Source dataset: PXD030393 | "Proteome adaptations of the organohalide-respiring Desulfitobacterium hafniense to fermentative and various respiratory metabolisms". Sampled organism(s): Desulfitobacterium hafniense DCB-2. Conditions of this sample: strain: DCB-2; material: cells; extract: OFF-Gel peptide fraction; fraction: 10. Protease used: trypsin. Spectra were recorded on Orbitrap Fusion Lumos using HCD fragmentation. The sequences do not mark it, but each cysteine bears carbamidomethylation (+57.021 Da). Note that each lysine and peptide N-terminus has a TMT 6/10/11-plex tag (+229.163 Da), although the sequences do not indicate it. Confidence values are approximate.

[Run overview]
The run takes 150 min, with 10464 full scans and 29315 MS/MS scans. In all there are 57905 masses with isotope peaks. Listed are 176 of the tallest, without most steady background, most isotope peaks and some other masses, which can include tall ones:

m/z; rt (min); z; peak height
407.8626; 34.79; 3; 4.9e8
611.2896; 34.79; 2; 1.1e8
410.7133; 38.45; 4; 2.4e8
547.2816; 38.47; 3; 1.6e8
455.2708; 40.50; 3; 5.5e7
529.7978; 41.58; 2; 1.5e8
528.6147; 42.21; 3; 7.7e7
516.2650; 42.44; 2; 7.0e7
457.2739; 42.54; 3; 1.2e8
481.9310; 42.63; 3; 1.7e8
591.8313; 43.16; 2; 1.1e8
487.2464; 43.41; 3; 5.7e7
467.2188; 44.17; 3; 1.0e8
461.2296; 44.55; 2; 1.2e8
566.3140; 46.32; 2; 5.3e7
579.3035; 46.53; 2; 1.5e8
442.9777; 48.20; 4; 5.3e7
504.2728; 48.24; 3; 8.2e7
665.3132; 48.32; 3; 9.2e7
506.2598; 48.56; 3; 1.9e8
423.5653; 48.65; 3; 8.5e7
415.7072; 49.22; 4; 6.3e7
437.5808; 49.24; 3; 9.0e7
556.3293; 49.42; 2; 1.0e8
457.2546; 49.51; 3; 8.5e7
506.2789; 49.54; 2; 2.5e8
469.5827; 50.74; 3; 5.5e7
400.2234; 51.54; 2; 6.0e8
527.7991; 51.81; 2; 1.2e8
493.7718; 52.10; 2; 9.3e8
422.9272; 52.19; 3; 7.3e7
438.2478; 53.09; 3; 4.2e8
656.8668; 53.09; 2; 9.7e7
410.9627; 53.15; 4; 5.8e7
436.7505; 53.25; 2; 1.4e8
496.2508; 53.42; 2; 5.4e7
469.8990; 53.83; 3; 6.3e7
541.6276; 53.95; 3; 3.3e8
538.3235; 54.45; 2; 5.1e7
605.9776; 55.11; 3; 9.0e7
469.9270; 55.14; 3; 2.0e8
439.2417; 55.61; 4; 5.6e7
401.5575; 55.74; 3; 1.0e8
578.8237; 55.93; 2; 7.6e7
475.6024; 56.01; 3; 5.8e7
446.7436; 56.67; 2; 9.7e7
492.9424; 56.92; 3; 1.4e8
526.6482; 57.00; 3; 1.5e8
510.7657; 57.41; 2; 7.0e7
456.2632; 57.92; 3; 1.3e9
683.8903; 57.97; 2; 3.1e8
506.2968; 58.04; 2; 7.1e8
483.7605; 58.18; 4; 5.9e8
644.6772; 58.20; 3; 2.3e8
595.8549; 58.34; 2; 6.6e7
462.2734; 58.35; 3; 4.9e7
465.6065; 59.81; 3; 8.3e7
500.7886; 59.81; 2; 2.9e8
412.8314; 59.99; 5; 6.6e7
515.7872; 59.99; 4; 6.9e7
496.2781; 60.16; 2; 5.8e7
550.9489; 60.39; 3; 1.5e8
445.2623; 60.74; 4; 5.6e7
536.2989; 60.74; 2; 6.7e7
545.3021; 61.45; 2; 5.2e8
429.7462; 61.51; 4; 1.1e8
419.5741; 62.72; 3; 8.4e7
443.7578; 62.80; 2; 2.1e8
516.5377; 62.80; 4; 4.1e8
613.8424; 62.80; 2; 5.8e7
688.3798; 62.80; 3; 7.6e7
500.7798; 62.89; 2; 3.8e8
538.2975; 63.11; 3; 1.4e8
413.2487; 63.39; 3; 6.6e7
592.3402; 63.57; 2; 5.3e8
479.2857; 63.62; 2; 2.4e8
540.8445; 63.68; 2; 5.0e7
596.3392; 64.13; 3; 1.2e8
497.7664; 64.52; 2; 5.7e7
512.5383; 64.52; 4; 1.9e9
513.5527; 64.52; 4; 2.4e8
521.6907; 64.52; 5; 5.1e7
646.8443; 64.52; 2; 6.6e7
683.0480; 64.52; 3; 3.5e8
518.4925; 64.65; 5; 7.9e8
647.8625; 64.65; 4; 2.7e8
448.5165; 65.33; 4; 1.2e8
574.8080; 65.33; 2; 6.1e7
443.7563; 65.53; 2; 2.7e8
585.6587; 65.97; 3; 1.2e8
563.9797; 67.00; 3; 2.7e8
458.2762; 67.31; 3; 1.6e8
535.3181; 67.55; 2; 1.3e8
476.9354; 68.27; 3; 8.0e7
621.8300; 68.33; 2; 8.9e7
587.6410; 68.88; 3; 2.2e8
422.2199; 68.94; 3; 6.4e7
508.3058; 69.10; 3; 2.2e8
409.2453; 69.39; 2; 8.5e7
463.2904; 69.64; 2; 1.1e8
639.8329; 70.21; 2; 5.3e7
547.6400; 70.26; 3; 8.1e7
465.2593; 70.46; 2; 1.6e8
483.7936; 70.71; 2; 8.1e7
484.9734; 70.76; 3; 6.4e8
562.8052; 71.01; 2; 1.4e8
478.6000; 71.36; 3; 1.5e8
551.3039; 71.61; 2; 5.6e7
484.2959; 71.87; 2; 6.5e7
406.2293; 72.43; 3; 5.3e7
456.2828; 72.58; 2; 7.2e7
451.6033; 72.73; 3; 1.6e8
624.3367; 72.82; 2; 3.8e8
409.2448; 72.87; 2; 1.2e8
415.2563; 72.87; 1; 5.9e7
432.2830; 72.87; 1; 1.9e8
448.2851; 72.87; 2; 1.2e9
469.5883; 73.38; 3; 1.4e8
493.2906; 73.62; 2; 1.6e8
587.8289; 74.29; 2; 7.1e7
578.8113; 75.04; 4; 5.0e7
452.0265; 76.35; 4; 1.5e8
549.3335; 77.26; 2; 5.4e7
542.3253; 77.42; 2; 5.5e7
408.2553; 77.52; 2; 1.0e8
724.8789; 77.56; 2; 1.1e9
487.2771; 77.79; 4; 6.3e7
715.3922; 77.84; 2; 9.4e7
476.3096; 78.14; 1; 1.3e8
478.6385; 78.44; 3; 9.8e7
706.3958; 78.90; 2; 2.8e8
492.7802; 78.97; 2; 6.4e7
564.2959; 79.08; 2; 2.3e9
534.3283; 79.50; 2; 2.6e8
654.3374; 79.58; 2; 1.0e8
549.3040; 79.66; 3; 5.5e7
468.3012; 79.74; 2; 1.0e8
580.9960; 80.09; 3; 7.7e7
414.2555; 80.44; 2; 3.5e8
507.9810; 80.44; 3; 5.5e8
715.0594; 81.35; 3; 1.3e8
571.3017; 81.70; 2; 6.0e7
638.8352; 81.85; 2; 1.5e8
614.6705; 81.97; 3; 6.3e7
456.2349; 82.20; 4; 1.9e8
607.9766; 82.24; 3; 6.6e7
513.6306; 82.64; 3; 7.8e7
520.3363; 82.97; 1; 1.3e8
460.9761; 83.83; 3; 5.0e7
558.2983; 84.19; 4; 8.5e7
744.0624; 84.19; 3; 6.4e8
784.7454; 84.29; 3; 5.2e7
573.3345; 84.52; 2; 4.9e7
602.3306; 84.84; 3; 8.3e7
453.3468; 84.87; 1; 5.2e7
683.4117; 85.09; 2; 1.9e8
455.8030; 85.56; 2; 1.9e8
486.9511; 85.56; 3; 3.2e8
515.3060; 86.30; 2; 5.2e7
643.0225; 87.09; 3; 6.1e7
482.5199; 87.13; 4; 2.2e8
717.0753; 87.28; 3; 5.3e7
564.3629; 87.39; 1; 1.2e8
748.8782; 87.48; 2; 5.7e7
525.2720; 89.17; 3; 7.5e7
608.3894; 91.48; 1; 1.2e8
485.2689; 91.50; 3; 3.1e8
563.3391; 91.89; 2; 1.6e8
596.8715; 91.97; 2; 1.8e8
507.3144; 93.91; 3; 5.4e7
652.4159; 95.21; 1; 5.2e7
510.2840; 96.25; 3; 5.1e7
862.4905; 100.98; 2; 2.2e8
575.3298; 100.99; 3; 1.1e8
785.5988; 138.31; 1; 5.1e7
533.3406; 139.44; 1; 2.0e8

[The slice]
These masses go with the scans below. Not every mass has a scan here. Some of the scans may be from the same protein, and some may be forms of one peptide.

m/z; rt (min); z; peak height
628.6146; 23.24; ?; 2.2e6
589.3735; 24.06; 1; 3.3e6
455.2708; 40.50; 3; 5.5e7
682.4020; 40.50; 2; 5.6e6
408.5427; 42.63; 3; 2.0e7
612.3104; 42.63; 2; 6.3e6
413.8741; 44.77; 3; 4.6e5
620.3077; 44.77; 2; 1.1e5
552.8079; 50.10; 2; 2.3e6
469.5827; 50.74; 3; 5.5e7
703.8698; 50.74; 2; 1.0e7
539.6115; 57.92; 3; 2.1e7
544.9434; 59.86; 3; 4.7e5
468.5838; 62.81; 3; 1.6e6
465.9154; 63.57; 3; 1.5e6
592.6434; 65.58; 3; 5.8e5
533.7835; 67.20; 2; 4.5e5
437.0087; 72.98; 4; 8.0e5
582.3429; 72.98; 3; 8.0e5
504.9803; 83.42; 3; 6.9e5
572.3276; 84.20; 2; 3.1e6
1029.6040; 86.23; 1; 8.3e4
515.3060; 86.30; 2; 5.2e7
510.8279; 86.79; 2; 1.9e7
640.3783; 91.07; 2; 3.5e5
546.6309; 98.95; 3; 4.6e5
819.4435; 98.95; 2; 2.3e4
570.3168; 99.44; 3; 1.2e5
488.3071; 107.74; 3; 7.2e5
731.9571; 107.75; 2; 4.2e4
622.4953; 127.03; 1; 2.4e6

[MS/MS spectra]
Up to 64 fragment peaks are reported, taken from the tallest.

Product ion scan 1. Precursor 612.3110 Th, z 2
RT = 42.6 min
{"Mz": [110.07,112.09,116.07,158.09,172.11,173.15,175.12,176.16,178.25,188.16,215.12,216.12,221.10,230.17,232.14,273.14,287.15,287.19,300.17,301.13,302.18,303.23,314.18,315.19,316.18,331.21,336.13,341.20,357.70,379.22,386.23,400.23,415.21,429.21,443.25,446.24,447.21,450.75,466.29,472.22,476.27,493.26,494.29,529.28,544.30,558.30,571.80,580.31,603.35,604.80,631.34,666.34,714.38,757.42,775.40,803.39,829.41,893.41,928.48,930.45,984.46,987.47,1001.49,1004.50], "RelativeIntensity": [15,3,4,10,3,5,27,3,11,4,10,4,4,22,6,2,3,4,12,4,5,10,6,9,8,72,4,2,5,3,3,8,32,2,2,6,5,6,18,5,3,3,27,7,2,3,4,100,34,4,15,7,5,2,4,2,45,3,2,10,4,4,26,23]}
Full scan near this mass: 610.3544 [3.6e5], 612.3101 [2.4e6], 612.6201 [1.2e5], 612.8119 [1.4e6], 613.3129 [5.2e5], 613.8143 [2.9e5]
First choice: TYHM(ox)DVGR [confident]
Source protein: 4Fe-4S ferredoxin iron-sulfur binding domain protein (Dhaf_3746, B8FRK2)
Peak labels:
110.07 immonium H
112.09 immonium R-NH3
158.09 y1-NH3
175.12 y1
215.12 y2-NH3
230.17 cleaved tag
232.14 y2
303.23 a1
314.18 y3-NH3
331.21 y3
429.21 y4-NH3
446.24 y4
447.21 b5^2
466.29 a2
476.27 b2-H2O
494.29 b2
529.28 y5-CH4SO
580.31 precursor-CH4SO^2
603.35 a3
631.34 b3
666.34 y6-CH4SO
714.38 b4-CH4SO
829.41 b5-CH4SO
893.41 b5
928.48 b6-CH4SO

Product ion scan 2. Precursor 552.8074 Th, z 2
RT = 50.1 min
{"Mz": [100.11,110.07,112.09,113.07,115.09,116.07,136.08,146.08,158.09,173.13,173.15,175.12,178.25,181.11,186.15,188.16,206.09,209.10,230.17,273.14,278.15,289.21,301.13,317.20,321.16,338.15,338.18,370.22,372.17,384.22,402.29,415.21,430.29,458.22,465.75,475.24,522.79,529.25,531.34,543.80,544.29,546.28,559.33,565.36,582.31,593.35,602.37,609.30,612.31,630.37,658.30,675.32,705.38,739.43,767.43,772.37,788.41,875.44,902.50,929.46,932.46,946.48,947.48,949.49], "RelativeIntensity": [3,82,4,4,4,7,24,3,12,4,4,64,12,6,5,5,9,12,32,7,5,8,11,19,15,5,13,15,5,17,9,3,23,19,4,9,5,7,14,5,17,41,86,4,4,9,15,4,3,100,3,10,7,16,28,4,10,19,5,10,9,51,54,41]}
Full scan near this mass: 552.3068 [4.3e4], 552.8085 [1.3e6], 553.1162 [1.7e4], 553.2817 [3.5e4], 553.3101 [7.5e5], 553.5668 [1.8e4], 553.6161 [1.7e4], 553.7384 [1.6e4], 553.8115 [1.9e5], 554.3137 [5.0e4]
First choice: SLEAHYR [confident]
Source protein: Pyruvate, phosphate dikinase (Dhaf_4251, B8FUI7)
Peak labels:
110.07 immonium H
112.09 immonium R-NH3
136.08 immonium Y
158.09 y1-NH3
175.12 y1
181.11 internal AH-CO
209.10 internal AH
230.17 cleaved tag
273.14 internal HY-CO
289.21 a1
301.13 internal HY
317.20 b1
321.16 y2-NH3
338.15 internal EAH
338.18 y2
372.17 internal AHY
384.22 b5^2
402.29 a2
430.29 b2
458.22 y3-NH3
465.75 b6^2
475.24 y3
529.25 y4-NH3
531.34 a3
543.80 precursor-H2O^2
544.29 precursor-NH3^2
546.28 y4
559.33 b3
602.37 a4
630.37 b4
658.30 y5-NH3
675.32 y5
739.43 a5
767.43 b5
788.41 y6

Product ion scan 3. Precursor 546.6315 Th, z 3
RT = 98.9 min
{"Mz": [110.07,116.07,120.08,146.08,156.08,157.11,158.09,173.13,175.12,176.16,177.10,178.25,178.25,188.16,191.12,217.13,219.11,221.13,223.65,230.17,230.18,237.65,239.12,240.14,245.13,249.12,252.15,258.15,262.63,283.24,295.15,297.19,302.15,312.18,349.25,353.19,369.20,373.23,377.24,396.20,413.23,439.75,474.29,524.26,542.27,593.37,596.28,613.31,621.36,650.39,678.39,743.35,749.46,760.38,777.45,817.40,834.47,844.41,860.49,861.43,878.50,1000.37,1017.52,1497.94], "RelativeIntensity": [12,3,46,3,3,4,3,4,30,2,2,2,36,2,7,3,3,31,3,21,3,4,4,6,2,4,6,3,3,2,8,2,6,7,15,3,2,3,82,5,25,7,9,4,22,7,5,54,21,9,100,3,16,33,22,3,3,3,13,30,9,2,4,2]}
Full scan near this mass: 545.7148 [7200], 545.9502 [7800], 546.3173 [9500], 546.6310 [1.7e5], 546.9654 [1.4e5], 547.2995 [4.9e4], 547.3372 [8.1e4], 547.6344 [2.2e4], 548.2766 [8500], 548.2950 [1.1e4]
First choice: FPFGVTFAETHR [confident]
Source protein: Transcriptional regulator, LysR family (Dhaf_0573, B8FUZ3)
Peak labels:
110.07 immonium H
120.08 immonium F
157.11 y1-H2O
158.09 y1-NH3
175.12 y1
191.12 internal FA-CO
217.13 internal PF-CO
219.11 internal FA
221.13 internal TF-CO
230.17 cleaved tag
239.12 internal TH
240.14 internal GVT-H2O
245.13 internal PF
249.12 internal TF
258.15 internal GVT
262.63 y4-H2O^2
295.15 y2-NH3
302.15 internal PFG
312.18 y2
349.25 a1
377.24 b1
396.20 y3-NH3
413.23 y3
474.29 b2
524.26 y4-H2O
542.27 y4
593.37 a3
596.28 y5-NH3
613.31 y5
621.36 b3
650.39 a4
678.39 b4
743.35 y6-NH3
749.46 a5
760.38 y6
777.45 b5
844.41 y7-NH3
860.49 b6-H2O
861.43 y7
878.50 b6
1017.52 y9

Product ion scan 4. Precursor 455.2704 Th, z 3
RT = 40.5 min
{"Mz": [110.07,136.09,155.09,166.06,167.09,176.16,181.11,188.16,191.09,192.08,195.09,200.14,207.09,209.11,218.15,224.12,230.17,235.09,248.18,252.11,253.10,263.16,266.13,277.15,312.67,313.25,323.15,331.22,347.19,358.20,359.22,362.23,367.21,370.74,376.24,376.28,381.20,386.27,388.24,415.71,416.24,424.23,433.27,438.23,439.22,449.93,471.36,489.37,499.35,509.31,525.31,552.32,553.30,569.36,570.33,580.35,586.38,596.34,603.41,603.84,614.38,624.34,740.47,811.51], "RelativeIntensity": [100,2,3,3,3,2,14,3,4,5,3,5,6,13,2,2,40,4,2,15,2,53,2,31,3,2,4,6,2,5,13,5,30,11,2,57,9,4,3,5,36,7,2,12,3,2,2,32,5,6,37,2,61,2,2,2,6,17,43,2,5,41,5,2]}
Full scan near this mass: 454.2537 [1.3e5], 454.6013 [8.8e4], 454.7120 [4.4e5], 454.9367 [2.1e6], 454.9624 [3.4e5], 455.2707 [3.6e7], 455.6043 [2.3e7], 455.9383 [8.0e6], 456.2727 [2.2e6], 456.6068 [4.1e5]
First choice: EGHAHNIK [confident]
Source protein: DNA-directed RNA polymerase subunit beta' (rpoC, Q250N9)
Peak labels:
110.07 immonium H
167.09 internal GH-CO
181.11 internal HA-CO
195.09 internal GH
209.11 internal HA
224.12 internal HN-CO
230.17 cleaved tag
252.11 internal HN
266.13 internal GHA
277.15 b3^2
312.67 b4^2
323.15 internal AHN
331.22 a1
359.22 b1
362.23 y4-NH3^2
370.74 y4^2
376.28 y1
381.20 b5^2
388.24 a2
416.24 b2
438.23 b6^2
471.36 y2-H2O
489.37 y2
525.31 a3
553.30 b3
586.38 y3-NH3
596.34 a4
603.41 y3
624.34 b4
740.47 y4
811.51 y5

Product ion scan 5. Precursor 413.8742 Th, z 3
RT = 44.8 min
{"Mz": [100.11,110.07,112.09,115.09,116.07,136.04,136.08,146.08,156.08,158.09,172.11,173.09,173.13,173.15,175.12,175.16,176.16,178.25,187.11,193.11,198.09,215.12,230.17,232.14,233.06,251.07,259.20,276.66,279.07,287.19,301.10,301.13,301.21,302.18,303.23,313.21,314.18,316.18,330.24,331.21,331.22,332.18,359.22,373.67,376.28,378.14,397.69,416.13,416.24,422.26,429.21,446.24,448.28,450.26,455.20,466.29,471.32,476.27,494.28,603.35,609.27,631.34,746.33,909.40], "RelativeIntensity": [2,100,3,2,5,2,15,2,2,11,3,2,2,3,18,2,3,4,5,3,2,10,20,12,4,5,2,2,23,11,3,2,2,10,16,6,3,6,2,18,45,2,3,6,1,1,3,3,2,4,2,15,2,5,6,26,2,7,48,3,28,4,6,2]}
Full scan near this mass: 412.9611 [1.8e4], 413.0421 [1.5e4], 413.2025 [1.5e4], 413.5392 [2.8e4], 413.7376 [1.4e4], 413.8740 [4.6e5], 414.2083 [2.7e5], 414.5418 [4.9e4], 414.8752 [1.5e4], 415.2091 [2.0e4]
Relative to scan 1, the neutral mass is about 15.99 Da heavier. Shared peaks include scan 1's b2, b3, y1, y2, y3 and y4. Shifted by that mass, divided by the ion's charge: scan 1's b5 to 909.40, b5^2 to 455.20.
First choice: TYHM(diox)DVGR [fairly confident]
Source protein: 4Fe-4S ferredoxin iron-sulfur binding domain protein (Dhaf_3746, B8FRK2)
Peak labels:
110.07 immonium H
112.09 immonium R-NH3
136.08 immonium Y
158.09 y1-NH3
175.12 y1
215.12 y2-NH3
230.17 cleaved tag
232.14 y2
251.07 internal M(diox)D-CO
279.07 internal M(diox)D
301.10 internal HM(diox)
301.13 internal YH
303.23 a1
314.18 y3-NH3
316.18 b3^2
331.21 y3
331.22 b1
373.67 y6^2
378.14 internal M(diox)DV
397.69 b4^2
416.13 internal HM(diox)D
429.21 y4-NH3
446.24 y4
455.20 b5^2
466.29 a2
476.27 b2-H2O
494.28 b2
603.35 a3
609.27 y5
631.34 b3
746.33 y6
909.40 b5

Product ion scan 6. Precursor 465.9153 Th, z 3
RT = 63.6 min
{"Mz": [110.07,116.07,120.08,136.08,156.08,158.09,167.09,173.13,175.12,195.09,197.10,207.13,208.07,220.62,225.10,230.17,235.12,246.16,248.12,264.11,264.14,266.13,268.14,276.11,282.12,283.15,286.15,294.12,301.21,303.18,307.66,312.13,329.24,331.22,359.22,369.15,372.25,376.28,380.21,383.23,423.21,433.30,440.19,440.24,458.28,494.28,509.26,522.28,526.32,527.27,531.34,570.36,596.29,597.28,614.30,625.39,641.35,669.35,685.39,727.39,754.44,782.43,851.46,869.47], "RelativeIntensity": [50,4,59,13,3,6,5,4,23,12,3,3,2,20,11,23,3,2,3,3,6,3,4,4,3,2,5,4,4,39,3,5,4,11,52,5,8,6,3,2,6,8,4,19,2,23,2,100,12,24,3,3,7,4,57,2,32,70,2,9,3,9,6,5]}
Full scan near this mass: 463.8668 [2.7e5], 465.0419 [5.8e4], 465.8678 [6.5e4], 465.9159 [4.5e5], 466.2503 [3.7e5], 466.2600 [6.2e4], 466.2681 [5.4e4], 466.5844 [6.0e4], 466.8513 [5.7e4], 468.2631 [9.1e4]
First choice: EYFISSHGAR [confident]
Source protein: DNA-directed RNA polymerase subunit beta' (rpoC, Q250N9)
Peak labels:
110.07 immonium H
120.08 immonium F
136.08 immonium Y
158.09 y1-NH3
167.09 internal HG-CO
175.12 y1
195.09 internal HG
197.10 internal SH-CO
220.62 y4^2
225.10 internal SH
230.17 cleaved tag
246.16 y2
264.11 internal SHG-H2O
264.14 y5^2
266.13 internal HGA
282.12 internal SHG
286.15 y3-NH3
294.12 internal SSH-H2O
303.18 y3
307.66 y6^2
312.13 internal SSH
331.22 a1
359.22 b1
369.15 internal SSHG
423.21 y4-NH3
440.24 y4
494.28 a2
509.26 y5-H2O
522.28 b2
527.27 y5
596.29 y6-H2O
597.28 y6-NH3
614.30 y6
641.35 a3
669.35 b3
727.39 y7
754.44 a4
782.43 b4
851.46 b5-H2O
869.47 b5

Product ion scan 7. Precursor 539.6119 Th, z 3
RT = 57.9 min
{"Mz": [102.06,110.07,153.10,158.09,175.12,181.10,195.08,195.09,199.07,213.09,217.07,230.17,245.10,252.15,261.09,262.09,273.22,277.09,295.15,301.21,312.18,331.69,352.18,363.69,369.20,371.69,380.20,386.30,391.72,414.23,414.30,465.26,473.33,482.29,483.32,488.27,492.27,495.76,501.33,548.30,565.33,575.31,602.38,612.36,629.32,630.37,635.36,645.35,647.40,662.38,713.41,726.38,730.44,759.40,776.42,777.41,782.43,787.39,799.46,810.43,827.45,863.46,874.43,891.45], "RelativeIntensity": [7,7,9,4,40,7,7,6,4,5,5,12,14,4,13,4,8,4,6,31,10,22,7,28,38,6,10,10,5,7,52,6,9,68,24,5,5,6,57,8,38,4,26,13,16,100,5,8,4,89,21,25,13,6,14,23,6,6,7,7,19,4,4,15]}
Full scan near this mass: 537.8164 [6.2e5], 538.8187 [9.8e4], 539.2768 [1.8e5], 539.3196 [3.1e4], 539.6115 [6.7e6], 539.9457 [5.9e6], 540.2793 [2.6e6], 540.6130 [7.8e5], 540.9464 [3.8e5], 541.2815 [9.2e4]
First choice: ALSEM(ox)NPM(ox)LGHR [confident]
Source protein: Pyruvate, phosphate dikinase (Dhaf_4251, B8FUI7)
Peak labels:
102.06 immonium E
110.07 immonium H
158.09 y1-NH3
175.12 y1
195.09 internal GH
230.17 cleaved tag
245.10 internal PM(ox)
262.09 internal M(ox)N
273.22 a1
277.09 internal EM(ox)
295.15 y2-NH3
301.21 b1
312.18 y2
331.69 y6-CH4SO^2
352.18 y3-NH3
363.69 y6^2
369.20 y3
386.30 a2
414.30 b2
465.26 y4-NH3
473.33 a3
482.29 y4
483.32 b3-H2O
501.33 b3
565.33 y5-CH4SO
602.38 a4
612.36 b4-H2O
629.32 y5
630.37 b4
662.38 y6-CH4SO
713.41 b5-CH4SO
726.38 y6
759.40 b5-H2O
776.42 y7-CH4SO
777.41 b5
827.45 b6-CH4SO
863.46 a6
874.43 b6-NH3
891.45 b6

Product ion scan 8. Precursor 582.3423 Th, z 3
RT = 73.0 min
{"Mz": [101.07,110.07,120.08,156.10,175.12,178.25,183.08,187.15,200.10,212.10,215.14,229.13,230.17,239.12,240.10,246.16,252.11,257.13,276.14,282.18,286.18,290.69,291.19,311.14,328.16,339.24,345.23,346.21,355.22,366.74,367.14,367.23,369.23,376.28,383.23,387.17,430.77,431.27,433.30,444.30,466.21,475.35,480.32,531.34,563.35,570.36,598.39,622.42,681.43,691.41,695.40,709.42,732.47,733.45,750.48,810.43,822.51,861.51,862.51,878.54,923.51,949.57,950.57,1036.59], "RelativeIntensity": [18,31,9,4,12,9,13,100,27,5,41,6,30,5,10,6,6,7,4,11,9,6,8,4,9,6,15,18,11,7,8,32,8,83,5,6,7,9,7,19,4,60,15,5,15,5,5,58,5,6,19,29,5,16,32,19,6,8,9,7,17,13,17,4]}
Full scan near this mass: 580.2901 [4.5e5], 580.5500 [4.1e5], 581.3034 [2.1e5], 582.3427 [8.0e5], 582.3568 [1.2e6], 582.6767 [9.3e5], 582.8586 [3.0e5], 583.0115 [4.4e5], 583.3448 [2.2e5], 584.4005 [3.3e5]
First choice: HLTQILDNHVVAR [confident]
Source protein: Diguanylate cyclase/phosphodiesterase with PAS/PAC sensor(S) (Dhaf_2313, B8FTB0)
Peak labels:
101.07 immonium Q
110.07 immonium H
175.12 y1
229.13 y2-NH3
230.17 cleaved tag
246.16 y2
282.18 b3-H2O^2
291.19 b3^2
339.24 a1
345.23 y3
346.21 b4-H2O^2
355.22 b4^2
367.14 internal DNH
367.23 b1
444.30 y4
466.21 internal DNHV
480.32 b2
563.35 b3-H2O
681.43 a4
691.41 b4-H2O
695.40 y6
709.42 b4
810.43 y7
822.51 b5
923.51 y8
1036.59 y9

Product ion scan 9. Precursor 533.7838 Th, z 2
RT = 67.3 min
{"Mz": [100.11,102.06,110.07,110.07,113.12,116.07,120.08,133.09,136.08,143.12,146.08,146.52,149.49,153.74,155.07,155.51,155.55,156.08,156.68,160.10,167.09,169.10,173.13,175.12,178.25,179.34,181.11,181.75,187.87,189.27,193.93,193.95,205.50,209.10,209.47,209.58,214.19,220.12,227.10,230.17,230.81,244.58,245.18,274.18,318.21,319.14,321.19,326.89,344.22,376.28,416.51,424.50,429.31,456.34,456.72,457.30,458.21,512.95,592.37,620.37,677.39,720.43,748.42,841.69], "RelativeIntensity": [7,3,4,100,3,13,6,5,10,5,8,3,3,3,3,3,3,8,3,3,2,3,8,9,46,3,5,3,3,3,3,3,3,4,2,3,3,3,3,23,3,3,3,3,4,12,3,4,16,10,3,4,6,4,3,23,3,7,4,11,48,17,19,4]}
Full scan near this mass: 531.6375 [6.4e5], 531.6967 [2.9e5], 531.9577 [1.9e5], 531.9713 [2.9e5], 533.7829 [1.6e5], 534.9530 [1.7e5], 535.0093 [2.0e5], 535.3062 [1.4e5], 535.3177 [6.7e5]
First choice: NLYGAHY [leaning]
Source protein: DNA polymerase III PolC-type (polC, B8FYI4), if the peptide is right
Peak labels:
110.07 immonium H
136.08 immonium Y
181.11 internal AH-CO
209.10 internal AH
230.17 cleaved tag
319.14 y2
344.22 b1
429.31 a2
457.30 b2
592.37 a3
620.37 b3
677.39 b4
720.43 a5
748.42 b5

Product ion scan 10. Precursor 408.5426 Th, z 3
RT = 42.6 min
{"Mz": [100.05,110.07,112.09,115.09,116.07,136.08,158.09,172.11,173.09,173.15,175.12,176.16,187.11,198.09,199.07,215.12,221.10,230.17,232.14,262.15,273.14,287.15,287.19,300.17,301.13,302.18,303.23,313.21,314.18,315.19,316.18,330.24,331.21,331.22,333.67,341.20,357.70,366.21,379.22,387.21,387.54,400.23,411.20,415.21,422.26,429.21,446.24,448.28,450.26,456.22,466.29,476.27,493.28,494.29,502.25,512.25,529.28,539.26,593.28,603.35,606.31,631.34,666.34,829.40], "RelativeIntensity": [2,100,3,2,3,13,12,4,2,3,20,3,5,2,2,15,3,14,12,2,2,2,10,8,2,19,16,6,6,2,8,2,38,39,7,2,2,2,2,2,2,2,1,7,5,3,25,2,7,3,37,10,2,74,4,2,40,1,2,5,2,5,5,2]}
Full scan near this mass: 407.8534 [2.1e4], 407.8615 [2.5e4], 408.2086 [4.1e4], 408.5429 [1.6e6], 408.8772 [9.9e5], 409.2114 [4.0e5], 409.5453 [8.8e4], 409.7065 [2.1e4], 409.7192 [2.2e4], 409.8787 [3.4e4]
The same neutral mass as scan 1, at another charge and at about the same time. Shared peaks include that scan's b2, b3, y1, y2, y3 and y4.
First choice: TYHM(ox)DVGR [confident]
Source protein: 4Fe-4S ferredoxin iron-sulfur binding domain protein (Dhaf_3746, B8FRK2)
Peak labels:
110.07 immonium H
112.09 immonium R-NH3
136.08 immonium Y
158.09 y1-NH3
175.12 y1
215.12 y2-NH3
230.17 cleaved tag
232.14 y2
273.14 internal YH-CO
301.13 internal YH
303.23 a1
314.18 y3-NH3
316.18 b3^2
331.21 y3
331.22 b1
387.21 precursor-CH4SO^3
387.54 precursor-CH4SO^3+i
429.21 y4-NH3
446.24 y4
466.29 a2
476.27 b2-H2O
494.29 b2
529.28 y5-CH4SO
593.28 y5
603.35 a3
631.34 b3
666.34 y6-CH4SO
829.40 y7-CH4SO

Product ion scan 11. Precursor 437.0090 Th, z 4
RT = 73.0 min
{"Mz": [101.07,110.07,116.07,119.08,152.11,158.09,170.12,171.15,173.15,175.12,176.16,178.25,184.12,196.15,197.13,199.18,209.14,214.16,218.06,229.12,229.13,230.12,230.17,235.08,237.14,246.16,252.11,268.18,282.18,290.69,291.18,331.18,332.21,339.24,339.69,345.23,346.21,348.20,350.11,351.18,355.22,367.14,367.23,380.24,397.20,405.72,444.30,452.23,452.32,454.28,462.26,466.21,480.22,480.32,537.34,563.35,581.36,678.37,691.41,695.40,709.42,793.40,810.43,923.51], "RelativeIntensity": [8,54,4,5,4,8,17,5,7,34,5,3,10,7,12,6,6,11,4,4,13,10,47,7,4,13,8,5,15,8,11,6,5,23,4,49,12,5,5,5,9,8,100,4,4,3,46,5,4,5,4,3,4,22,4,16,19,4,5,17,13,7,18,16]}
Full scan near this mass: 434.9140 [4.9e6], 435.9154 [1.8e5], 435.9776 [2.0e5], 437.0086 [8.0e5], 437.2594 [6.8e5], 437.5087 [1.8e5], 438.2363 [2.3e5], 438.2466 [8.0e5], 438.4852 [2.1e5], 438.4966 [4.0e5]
Same neutral mass as scan 8, in a different charge state and at about the same time. Recurring here: scan 8's b4^2, y1, y2, y3, y4, y6, y7 and y8.
First choice: HLTQILDNHVVAR [confident]
Source protein: Diguanylate cyclase/phosphodiesterase with PAS/PAC sensor(S) (Dhaf_2313, B8FTB0)
Peak labels:
101.07 immonium Q
110.07 immonium H
158.09 y1-NH3
175.12 y1
184.12 b1^2
209.14 internal HV-CO
229.12 internal LD
229.13 y2-NH3
230.12 internal TQ
230.17 cleaved tag
237.14 internal HV
246.16 y2
252.11 internal NH
282.18 b3-H2O^2
291.18 b3^2
339.24 a1
339.69 y6-NH3^2
345.23 y3
346.21 b4-H2O^2
348.20 y6^2
351.18 internal NHV
355.22 b4^2
367.14 internal DNH
367.23 b1
397.20 y7-NH3^2
405.72 y7^2
444.30 y4
452.32 a2
462.26 y8^2
466.21 internal DNHV
480.22 internal LDNH
480.32 b2
563.35 b3-H2O
581.36 b3
678.37 y6-NH3
691.41 b4-H2O
695.40 y6
709.42 b4
793.40 y7-NH3
810.43 y7
923.51 y8

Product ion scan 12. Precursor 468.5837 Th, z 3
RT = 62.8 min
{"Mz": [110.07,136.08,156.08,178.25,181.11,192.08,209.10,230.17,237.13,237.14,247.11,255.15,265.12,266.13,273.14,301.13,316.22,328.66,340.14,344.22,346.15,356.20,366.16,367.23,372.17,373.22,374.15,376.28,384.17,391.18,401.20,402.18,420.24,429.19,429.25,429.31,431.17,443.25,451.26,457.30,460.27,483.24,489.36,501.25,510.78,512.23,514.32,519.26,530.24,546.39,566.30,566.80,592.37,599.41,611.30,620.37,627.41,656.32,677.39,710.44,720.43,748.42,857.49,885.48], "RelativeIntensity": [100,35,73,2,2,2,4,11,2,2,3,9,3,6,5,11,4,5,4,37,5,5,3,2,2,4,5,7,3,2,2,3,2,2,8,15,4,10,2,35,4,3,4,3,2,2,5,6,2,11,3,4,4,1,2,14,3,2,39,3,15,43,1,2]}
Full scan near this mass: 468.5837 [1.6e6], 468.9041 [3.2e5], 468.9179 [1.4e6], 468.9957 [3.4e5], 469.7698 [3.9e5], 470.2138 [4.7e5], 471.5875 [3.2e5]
First choice: NLYGAHYTVH [confident]
Source protein: DNA polymerase III PolC-type (polC, B8FYI4)
Peak labels:
110.07 immonium H
136.08 immonium Y
156.08 y1
181.11 internal AH-CO
209.10 internal AH
230.17 cleaved tag
237.13 internal YT-CO
237.14 y2-H2O
247.11 internal YT-H2O
255.15 y2
265.12 internal YT
266.13 internal GAH
273.14 internal HY-CO
301.13 internal HY
316.22 a1
328.66 y5^2
344.22 b1
356.20 y3
372.17 internal AHY
384.17 internal HYT-H2O
402.18 internal HYT
429.19 internal YGAH
429.31 a2
443.25 b6^2
457.30 b2
501.25 y4-H2O
519.26 y4
566.30 b8-H2O^2
566.80 b8-H2O^2+i
592.37 a3
620.37 b3
656.32 y5
677.39 b4
720.43 a5
748.42 b5
857.49 a6
885.48 b6

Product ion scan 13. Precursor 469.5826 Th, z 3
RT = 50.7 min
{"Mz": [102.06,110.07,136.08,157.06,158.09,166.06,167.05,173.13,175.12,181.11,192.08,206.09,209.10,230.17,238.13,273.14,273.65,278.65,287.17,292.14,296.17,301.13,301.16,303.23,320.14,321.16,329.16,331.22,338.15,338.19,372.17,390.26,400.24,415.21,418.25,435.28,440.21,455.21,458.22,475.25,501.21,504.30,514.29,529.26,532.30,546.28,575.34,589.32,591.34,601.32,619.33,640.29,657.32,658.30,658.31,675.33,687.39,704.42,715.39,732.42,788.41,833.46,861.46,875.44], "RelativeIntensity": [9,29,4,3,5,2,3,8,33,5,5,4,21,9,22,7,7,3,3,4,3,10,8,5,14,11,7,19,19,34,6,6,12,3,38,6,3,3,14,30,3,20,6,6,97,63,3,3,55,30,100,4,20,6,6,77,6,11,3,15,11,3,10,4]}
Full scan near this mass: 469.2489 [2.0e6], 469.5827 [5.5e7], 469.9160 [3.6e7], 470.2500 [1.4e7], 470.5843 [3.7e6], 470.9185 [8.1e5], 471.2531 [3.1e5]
Against scan 2, this peptide measures about 302.13 Da heavier. Recurring here: scan 2's y1, y2, y3, y4, y5 and y6. Shifted by that mass: that scan's b1 to 619.33 (b4 here), b2 to 732.42 (b5 here), b3 to 861.46 (b6 here).
First choice: TSNSLEAHYR [confident]
Source protein: Pyruvate, phosphate dikinase (Dhaf_4251, B8FUI7)
Peak labels:
102.06 immonium E
110.07 immonium H
136.08 immonium Y
158.09 y1-NH3
175.12 y1
181.11 internal AH-CO
209.10 internal AH
230.17 cleaved tag
238.13 y3^2
273.14 internal HY-CO
273.65 y4^2
301.13 internal HY
303.23 a1
320.14 internal EAH-H2O
321.16 y2-NH3
329.16 y5-H2O^2
331.22 b1
338.15 internal EAH
338.19 y2
372.17 internal AHY
390.26 a2
400.24 b2-H2O
418.25 b2
458.22 y3-NH3
475.25 y3
501.21 internal EAHY
504.30 a3
514.29 b3-H2O
529.26 y4-NH3
532.30 b3
546.28 y4
591.34 a4
601.32 b4-H2O
619.33 b4
657.32 y5-H2O
658.30 y5-NH3
675.33 y5
704.42 a5
715.39 b5-NH3
732.42 b5
788.41 y6
833.46 a6
861.46 b6
875.44 y7

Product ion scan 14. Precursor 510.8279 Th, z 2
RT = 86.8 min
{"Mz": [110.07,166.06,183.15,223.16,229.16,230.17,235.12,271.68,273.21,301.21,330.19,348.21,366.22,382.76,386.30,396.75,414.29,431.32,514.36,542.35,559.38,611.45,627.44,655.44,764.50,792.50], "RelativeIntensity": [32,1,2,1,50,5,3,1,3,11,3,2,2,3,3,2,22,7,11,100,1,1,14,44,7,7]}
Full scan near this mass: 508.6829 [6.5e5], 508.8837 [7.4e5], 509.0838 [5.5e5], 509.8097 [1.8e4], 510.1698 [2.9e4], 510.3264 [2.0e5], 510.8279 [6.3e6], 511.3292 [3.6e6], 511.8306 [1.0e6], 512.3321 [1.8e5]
First choice: ALQIHPL [fairly confident]
Source protein: DNA-directed RNA polymerase subunit beta' (rpoC, Q250N9)
Peak labels:
110.07 immonium H
229.16 y2
230.17 cleaved tag
235.12 internal HP
273.21 a1
301.21 b1
348.21 y3-H2O
366.22 y3
386.30 a2
396.75 b5^2
414.29 b2
514.36 a3
542.35 b3
627.44 a4
655.44 b4
764.50 a5
792.50 b5

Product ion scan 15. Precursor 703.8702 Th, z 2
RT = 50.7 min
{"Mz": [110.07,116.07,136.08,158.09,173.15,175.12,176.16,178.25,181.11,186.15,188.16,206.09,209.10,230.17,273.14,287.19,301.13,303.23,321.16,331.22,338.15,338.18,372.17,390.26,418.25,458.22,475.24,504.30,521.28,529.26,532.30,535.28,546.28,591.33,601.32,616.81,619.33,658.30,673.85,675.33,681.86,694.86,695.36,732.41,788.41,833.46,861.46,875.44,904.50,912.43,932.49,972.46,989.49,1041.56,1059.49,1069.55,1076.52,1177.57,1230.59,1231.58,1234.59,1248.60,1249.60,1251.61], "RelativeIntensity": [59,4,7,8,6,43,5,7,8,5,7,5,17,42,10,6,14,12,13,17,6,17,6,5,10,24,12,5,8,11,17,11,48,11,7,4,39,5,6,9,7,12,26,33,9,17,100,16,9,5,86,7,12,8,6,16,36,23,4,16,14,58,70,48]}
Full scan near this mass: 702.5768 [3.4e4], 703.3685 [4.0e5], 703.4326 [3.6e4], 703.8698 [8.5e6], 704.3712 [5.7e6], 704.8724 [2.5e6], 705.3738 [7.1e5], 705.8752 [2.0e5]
Same neutral mass as scan 13, in a different charge state and at about the same time. Recurring here: that scan's b6, y1, y2, y3, y4, y5, y6 and y7.
First choice: TSNSLEAHYR [confident]
Source protein: Pyruvate, phosphate dikinase (Dhaf_4251, B8FUI7)
Peak labels:
110.07 immonium H
136.08 immonium Y
158.09 y1-NH3
175.12 y1
181.11 internal AH-CO
209.10 internal AH
230.17 cleaved tag
273.14 internal HY-CO
301.13 internal HY
303.23 a1
321.16 y2-NH3
331.22 b1
338.15 internal EAH
338.18 y2
372.17 internal AHY
390.26 a2
418.25 b2
458.22 y3-NH3
475.24 y3
504.30 a3
529.26 y4-NH3
532.30 b3
535.28 b8^2
546.28 y4
591.33 a4
601.32 b4-H2O
616.81 b9^2
619.33 b4
658.30 y5-NH3
675.33 y5
694.86 precursor-H2O^2
695.36 precursor-NH3^2
732.41 b5
788.41 y6
833.46 a6
861.46 b6
875.44 y7
904.50 a7
932.49 b7
972.46 y8-NH3
989.49 y8
1041.56 a8
1059.49 y9-NH3
1069.55 b8
1076.52 y9

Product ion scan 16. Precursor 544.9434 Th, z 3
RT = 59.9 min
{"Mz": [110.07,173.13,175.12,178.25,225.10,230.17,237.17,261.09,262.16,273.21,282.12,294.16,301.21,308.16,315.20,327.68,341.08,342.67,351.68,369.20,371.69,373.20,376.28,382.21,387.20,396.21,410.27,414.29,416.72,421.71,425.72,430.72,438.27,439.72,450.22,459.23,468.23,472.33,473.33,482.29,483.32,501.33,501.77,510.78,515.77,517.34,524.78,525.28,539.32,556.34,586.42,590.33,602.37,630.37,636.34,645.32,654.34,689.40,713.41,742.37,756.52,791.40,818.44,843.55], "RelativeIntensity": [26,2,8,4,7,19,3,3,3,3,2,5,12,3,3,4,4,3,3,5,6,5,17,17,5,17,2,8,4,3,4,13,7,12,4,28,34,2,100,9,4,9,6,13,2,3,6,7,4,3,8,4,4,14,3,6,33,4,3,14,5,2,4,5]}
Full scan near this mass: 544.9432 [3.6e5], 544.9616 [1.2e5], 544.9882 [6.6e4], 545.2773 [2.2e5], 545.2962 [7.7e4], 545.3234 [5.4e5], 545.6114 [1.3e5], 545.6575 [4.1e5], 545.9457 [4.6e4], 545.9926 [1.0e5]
Relative to scan 7, the neutral mass is about 15.99 Da heavier. Recurring here: that scan's b1, b2, b3, b4, y1, y3 and y4. Moved by the same mass, divided by the ion's charge: scan 7's y5 to 645.32, y6 to 742.37, y6^2 to 371.69.
First choice: ALSEM(ox)NPM(diox)LGHR [fairly confident]
Source protein: Pyruvate, phosphate dikinase (Dhaf_4251, B8FUI7)
Peak labels:
110.07 immonium H
175.12 y1
230.17 cleaved tag
273.21 a1
301.21 b1
369.20 y3
371.69 y6^2
414.29 b2
473.33 a3
482.29 y4
483.32 b3-H2O
501.33 b3
602.37 a4
630.37 b4
645.32 y5
713.41 b5-CH4SO
742.37 y6

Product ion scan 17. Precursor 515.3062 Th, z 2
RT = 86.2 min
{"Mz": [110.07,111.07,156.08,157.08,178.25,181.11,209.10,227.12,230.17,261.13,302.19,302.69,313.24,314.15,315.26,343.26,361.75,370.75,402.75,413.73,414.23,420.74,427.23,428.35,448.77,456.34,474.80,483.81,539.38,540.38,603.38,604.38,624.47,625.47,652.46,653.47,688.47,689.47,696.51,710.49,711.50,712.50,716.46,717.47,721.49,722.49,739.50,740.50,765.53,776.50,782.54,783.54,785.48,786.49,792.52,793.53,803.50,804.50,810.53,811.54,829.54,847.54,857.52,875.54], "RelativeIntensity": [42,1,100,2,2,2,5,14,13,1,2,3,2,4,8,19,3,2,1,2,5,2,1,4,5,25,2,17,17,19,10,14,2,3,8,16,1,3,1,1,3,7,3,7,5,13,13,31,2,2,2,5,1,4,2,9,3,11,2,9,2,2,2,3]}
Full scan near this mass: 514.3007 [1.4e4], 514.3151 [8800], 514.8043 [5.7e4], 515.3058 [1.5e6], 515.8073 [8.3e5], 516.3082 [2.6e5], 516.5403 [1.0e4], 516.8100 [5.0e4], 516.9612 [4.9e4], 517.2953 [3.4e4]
First choice: LLM(ox)LSAH [confident]
Source protein: DNA-directed RNA polymerase subunit beta' (rpoC, Q250N9)
Peak labels:
110.07 immonium H
156.08 y1
209.10 y2-H2O
227.12 y2
230.17 cleaved tag
261.13 internal LM(ox)
314.15 y3
315.26 a1
343.26 b1
427.23 y4
428.35 a2
456.34 b2
539.38 b3-CH4SO
603.38 b3
652.46 b4-CH4SO
688.47 a4
716.46 b4
739.50 b5-CH4SO
785.48 b5-H2O
803.50 b5
810.53 b6-CH4SO

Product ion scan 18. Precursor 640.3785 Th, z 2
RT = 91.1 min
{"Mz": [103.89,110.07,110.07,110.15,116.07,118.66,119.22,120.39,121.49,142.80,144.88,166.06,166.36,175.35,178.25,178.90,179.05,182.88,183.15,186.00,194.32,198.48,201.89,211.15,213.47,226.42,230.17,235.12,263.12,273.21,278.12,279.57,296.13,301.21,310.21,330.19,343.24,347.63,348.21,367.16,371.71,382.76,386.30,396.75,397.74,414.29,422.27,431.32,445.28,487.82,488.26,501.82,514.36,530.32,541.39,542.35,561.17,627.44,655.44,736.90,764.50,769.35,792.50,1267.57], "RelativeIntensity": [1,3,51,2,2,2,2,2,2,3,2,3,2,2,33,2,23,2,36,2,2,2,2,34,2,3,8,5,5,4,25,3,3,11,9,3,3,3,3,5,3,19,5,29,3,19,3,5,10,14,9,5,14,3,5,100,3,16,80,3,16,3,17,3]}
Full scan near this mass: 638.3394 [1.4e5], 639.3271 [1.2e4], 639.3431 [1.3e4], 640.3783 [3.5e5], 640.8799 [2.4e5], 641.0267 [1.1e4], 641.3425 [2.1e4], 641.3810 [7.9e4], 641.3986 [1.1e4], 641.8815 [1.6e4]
Compared with scan 14, the neutral mass is about 259.10 Da heavier. The peaks in common include scan 14's b1, b2, b3, b4, b5 and b5^2. Moved by the same mass: that scan's y2 to 488.26 (y4 here).
First choice: ALQIHPLVC [confident]
Source protein: DNA-directed RNA polymerase subunit beta' (rpoC, Q250N9)
Peak labels:
110.07 immonium H
179.05 y1
183.15 internal PL-CO
211.15 internal PL
230.17 cleaved tag
235.12 internal HP
273.21 a1
278.12 y2
301.21 b1
310.21 internal PLV
348.21 internal IHP
386.30 a2
396.75 b5^2
414.29 b2
445.28 b6^2
488.26 y4
501.82 b7^2
514.36 a3
542.35 b3
627.44 a4
655.44 b4
764.50 a5
792.50 b5

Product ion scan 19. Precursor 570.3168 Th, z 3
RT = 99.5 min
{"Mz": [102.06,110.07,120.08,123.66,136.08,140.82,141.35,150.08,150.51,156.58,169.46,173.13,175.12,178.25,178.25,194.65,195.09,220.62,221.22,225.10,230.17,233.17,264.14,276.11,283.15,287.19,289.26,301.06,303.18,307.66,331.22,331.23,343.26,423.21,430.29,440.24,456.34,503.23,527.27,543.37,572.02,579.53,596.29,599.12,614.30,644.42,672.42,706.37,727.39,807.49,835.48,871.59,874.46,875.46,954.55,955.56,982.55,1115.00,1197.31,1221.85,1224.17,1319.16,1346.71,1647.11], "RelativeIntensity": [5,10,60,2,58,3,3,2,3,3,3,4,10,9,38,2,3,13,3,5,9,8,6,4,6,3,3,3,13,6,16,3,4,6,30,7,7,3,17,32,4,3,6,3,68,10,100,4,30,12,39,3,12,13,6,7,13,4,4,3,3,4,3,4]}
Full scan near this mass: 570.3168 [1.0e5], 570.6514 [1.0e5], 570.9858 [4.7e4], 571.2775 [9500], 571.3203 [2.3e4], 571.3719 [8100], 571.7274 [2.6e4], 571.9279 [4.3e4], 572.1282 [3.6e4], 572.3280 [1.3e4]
Relative to scan 6, the neutral mass is about 313.20 Da heavier. The peaks in common include that scan's y3, y4, y4^2, y5, y5^2, y6, y6^2 and y7. Moved by the same mass: that scan's b1 to 672.42 (b4 here), b2 to 835.48 (b5 here), b3 to 982.55 (b6 here).
First choice: TVLEYFISSHGAR [confident]
Source protein: DNA-directed RNA polymerase subunit beta' (rpoC, Q250N9)
Peak labels:
102.06 immonium E
110.07 immonium H
120.08 immonium F
136.08 immonium Y
175.12 y1
195.09 internal HG
220.62 y4^2
225.10 internal SH
230.17 cleaved tag
264.14 y5^2
303.18 y3
307.66 y6^2
331.22 b1
423.21 y4-NH3
430.29 b2
440.24 y4
527.27 y5
543.37 b3
596.29 y6-H2O
614.30 y6
644.42 a4
672.42 b4
727.39 y7
807.49 a5
835.48 b5
874.46 y8
875.46 y8+i
954.55 a6
955.56 a6+i
982.55 b6

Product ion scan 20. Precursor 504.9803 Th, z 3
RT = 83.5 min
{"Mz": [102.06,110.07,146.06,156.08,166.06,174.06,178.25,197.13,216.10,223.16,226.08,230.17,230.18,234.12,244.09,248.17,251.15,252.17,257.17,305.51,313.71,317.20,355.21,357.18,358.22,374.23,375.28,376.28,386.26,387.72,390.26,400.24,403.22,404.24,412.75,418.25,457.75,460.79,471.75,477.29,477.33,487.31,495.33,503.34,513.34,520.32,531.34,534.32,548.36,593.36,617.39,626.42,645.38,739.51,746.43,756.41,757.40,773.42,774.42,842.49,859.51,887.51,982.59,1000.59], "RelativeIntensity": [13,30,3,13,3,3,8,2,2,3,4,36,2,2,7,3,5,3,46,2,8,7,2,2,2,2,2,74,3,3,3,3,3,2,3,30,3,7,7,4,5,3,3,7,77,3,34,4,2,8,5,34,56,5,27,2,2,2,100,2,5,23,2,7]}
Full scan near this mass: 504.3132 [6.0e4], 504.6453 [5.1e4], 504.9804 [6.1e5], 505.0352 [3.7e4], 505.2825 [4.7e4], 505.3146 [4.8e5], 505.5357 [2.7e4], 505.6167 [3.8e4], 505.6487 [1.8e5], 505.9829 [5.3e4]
First choice: STINEILHK [confident]
Source protein: Diguanylate cyclase/phosphodiesterase with PAS/PAC sensor(S) (Dhaf_2313, B8FTB0)
Peak labels:
102.06 immonium E
110.07 immonium H
216.10 internal NE-CO
223.16 internal LH-CO
226.08 internal NE-H2O
230.17 cleaved tag
244.09 internal NE
251.15 internal LH
257.17 y2^2
313.71 y3^2
317.20 b1
357.18 internal INE
376.28 y1
390.26 a2
400.24 b2-H2O
418.25 b2
495.33 y2-H2O
503.34 a3
513.34 y2
531.34 b3
617.39 a4
626.42 y3
645.38 b4
739.51 y4
746.43 a5
756.41 b5-H2O
757.40 b5-NH3
774.42 b5
859.51 a6
887.51 b6
982.59 y6
1000.59 b7

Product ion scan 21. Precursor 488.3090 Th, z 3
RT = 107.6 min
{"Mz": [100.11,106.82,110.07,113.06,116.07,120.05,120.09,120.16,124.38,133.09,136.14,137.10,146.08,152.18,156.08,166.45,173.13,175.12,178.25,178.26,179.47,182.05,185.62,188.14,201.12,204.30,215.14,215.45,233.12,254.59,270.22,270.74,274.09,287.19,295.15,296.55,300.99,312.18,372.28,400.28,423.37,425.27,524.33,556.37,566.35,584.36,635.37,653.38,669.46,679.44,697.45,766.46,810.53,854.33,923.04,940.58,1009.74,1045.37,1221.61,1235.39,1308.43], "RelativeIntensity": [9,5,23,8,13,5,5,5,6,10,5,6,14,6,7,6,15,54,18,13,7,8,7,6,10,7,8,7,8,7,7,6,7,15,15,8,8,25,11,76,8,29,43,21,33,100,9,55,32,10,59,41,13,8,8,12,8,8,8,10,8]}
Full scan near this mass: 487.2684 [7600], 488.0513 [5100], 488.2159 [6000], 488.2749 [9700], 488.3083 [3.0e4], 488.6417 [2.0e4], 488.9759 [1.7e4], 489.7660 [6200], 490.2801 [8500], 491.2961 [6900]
First choice: GLPSLLEVLHR [confident]
Source protein: Diacylglycerol kinase catalytic region (Dhaf_0869, B8FX46)
Peak labels:
110.07 immonium H
173.13 internal SL-CO
175.12 y1
201.12 internal SL
287.19 b1
295.15 y2-NH3
312.18 y2
372.28 a2
400.28 b2
425.27 y3
524.33 y4
556.37 a4
566.35 b4-H2O
584.36 b4
635.37 y5-H2O
653.38 y5
669.46 a5
679.44 b5-H2O
697.45 b5
766.46 y6
810.53 b6

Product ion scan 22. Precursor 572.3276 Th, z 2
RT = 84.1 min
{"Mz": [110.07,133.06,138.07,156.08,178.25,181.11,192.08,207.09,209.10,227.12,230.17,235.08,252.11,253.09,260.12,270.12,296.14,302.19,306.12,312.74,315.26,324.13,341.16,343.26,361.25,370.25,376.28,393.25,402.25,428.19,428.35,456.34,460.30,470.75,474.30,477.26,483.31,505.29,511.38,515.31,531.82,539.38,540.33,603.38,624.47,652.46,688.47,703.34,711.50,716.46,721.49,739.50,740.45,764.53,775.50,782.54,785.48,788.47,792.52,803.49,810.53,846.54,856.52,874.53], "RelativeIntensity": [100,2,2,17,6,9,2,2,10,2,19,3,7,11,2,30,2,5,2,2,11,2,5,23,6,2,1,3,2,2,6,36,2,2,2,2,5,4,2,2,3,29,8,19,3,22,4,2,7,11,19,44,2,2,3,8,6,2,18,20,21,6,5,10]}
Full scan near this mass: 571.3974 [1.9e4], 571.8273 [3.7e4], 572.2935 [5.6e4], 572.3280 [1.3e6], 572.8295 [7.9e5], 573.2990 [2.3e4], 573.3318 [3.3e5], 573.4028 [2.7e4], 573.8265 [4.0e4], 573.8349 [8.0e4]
Compared with scan 17, the neutral mass is about 114.04 Da heavier. The peaks in common include scan 17's b1, b2, b3, b4 and b5. Moved by the same mass: that scan's y1 to 270.12 (y2 here), y2 to 341.16 (y3 here), y3 to 428.19 (y4 here).
First choice: LLM(ox)LSAHN [confident]
Source protein: DNA-directed RNA polymerase subunit beta' (rpoC, Q250N9)
Peak labels:
110.07 immonium H
133.06 y1
181.11 internal AH-CO
209.10 internal AH
230.17 cleaved tag
252.11 y2-H2O
253.09 y2-NH3
270.12 y2
296.14 internal SAH
315.26 a1
324.13 y3-NH3
341.16 y3
343.26 b1
428.19 y4
428.35 a2
456.34 b2
539.38 b3-CH4SO
540.33 precursor-CH4SO^2
603.38 b3
652.46 b4-CH4SO
688.47 a4
716.46 b4
739.50 b5-CH4SO
775.50 a5
785.48 b5-H2O
803.49 b5
810.53 b6-CH4SO
846.54 a6
856.52 b6-H2O
874.53 b6

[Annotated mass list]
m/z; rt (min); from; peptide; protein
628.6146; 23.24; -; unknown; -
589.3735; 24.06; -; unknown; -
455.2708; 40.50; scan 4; EGHAHNIK; rpoC
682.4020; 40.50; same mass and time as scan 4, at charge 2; EGHAHNIK; rpoC
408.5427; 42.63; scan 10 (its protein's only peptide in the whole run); TYHM(ox)DVGR; 4Fe-4S ferredoxin iron-sulfur binding domain protein (B8FRK2) (rests on one peptide)
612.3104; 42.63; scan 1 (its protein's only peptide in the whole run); TYHM(ox)DVGR; 4Fe-4S ferredoxin iron-sulfur binding domain protein (B8FRK2) (rests on one peptide)
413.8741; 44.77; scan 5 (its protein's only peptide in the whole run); TYHM(diox)DVGR; 4Fe-4S ferredoxin iron-sulfur binding domain protein (B8FRK2) (rests on one peptide)
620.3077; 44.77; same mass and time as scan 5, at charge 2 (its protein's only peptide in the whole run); TYHM(diox)DVGR; 4Fe-4S ferredoxin iron-sulfur binding domain protein (B8FRK2) (rests on one peptide)
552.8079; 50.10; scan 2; SLEAHYR; Pyruvate, phosphate dikinase (B8FUI7)
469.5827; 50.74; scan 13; TSNSLEAHYR; Pyruvate, phosphate dikinase (B8FUI7)
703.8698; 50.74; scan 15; TSNSLEAHYR; Pyruvate, phosphate dikinase (B8FUI7)
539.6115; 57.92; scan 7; ALSEM(ox)NPM(ox)LGHR; Pyruvate, phosphate dikinase (B8FUI7)
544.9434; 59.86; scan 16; ALSEM(ox)NPM(diox)LGHR; Pyruvate, phosphate dikinase (B8FUI7)
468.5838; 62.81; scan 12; NLYGAHYTVH; polC
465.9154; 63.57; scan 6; EYFISSHGAR; rpoC
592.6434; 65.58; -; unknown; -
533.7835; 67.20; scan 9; NLYGAHY (uncertain); polC, if the peptide is right
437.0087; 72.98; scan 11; HLTQILDNHVVAR; Diguanylate cyclase/phosphodiesterase with PAS/PAC sensor(S) (B8FTB0)
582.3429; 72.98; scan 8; HLTQILDNHVVAR; Diguanylate cyclase/phosphodiesterase with PAS/PAC sensor(S) (B8FTB0)
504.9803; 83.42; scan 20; STINEILHK; Diguanylate cyclase/phosphodiesterase with PAS/PAC sensor(S) (B8FTB0)
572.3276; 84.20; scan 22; LLM(ox)LSAHN; rpoC
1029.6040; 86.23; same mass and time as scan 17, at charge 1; LLM(ox)LSAH; rpoC
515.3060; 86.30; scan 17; LLM(ox)LSAH; rpoC
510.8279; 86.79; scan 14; ALQIHPL; rpoC
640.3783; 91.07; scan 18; ALQIHPLVC; rpoC
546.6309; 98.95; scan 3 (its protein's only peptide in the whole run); FPFGVTFAETHR; Transcriptional regulator, LysR family (B8FUZ3) (rests on one peptide)
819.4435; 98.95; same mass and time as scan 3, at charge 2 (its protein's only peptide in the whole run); FPFGVTFAETHR; Transcriptional regulator, LysR family (B8FUZ3) (rests on one peptide)
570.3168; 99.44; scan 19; TVLEYFISSHGAR; rpoC
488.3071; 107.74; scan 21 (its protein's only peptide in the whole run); GLPSLLEVLHR; Diacylglycerol kinase catalytic region (B8FX46) (rests on one peptide)
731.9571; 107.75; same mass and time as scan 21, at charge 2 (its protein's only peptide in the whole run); GLPSLLEVLHR; Diacylglycerol kinase catalytic region (B8FX46) (rests on one peptide)
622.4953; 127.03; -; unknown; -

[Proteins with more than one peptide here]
- Scans 2, 7, 13, 15 and 16: 3 peptides of Pyruvate, phosphate dikinase (Dhaf_4251, B8FUI7). These scans cover residues 308-317 and 660-671 of its 882 residues.
- Scans 4, 6, 14, 17, 18, 19 and 22: 7 peptides of DNA-directed RNA polymerase subunit beta' (rpoC, Q250N9). These scans cover residues 383-390, 441-449, 477-484 and 734-746 of its 1161 residues.
- Scans 8, 11 and 20: 2 peptides of Diguanylate cyclase/phosphodiesterase with PAS/PAC sensor(S) (Dhaf_2313, B8FTB0). These scans cover residues 217-225 and 619-631 of its 981 residues.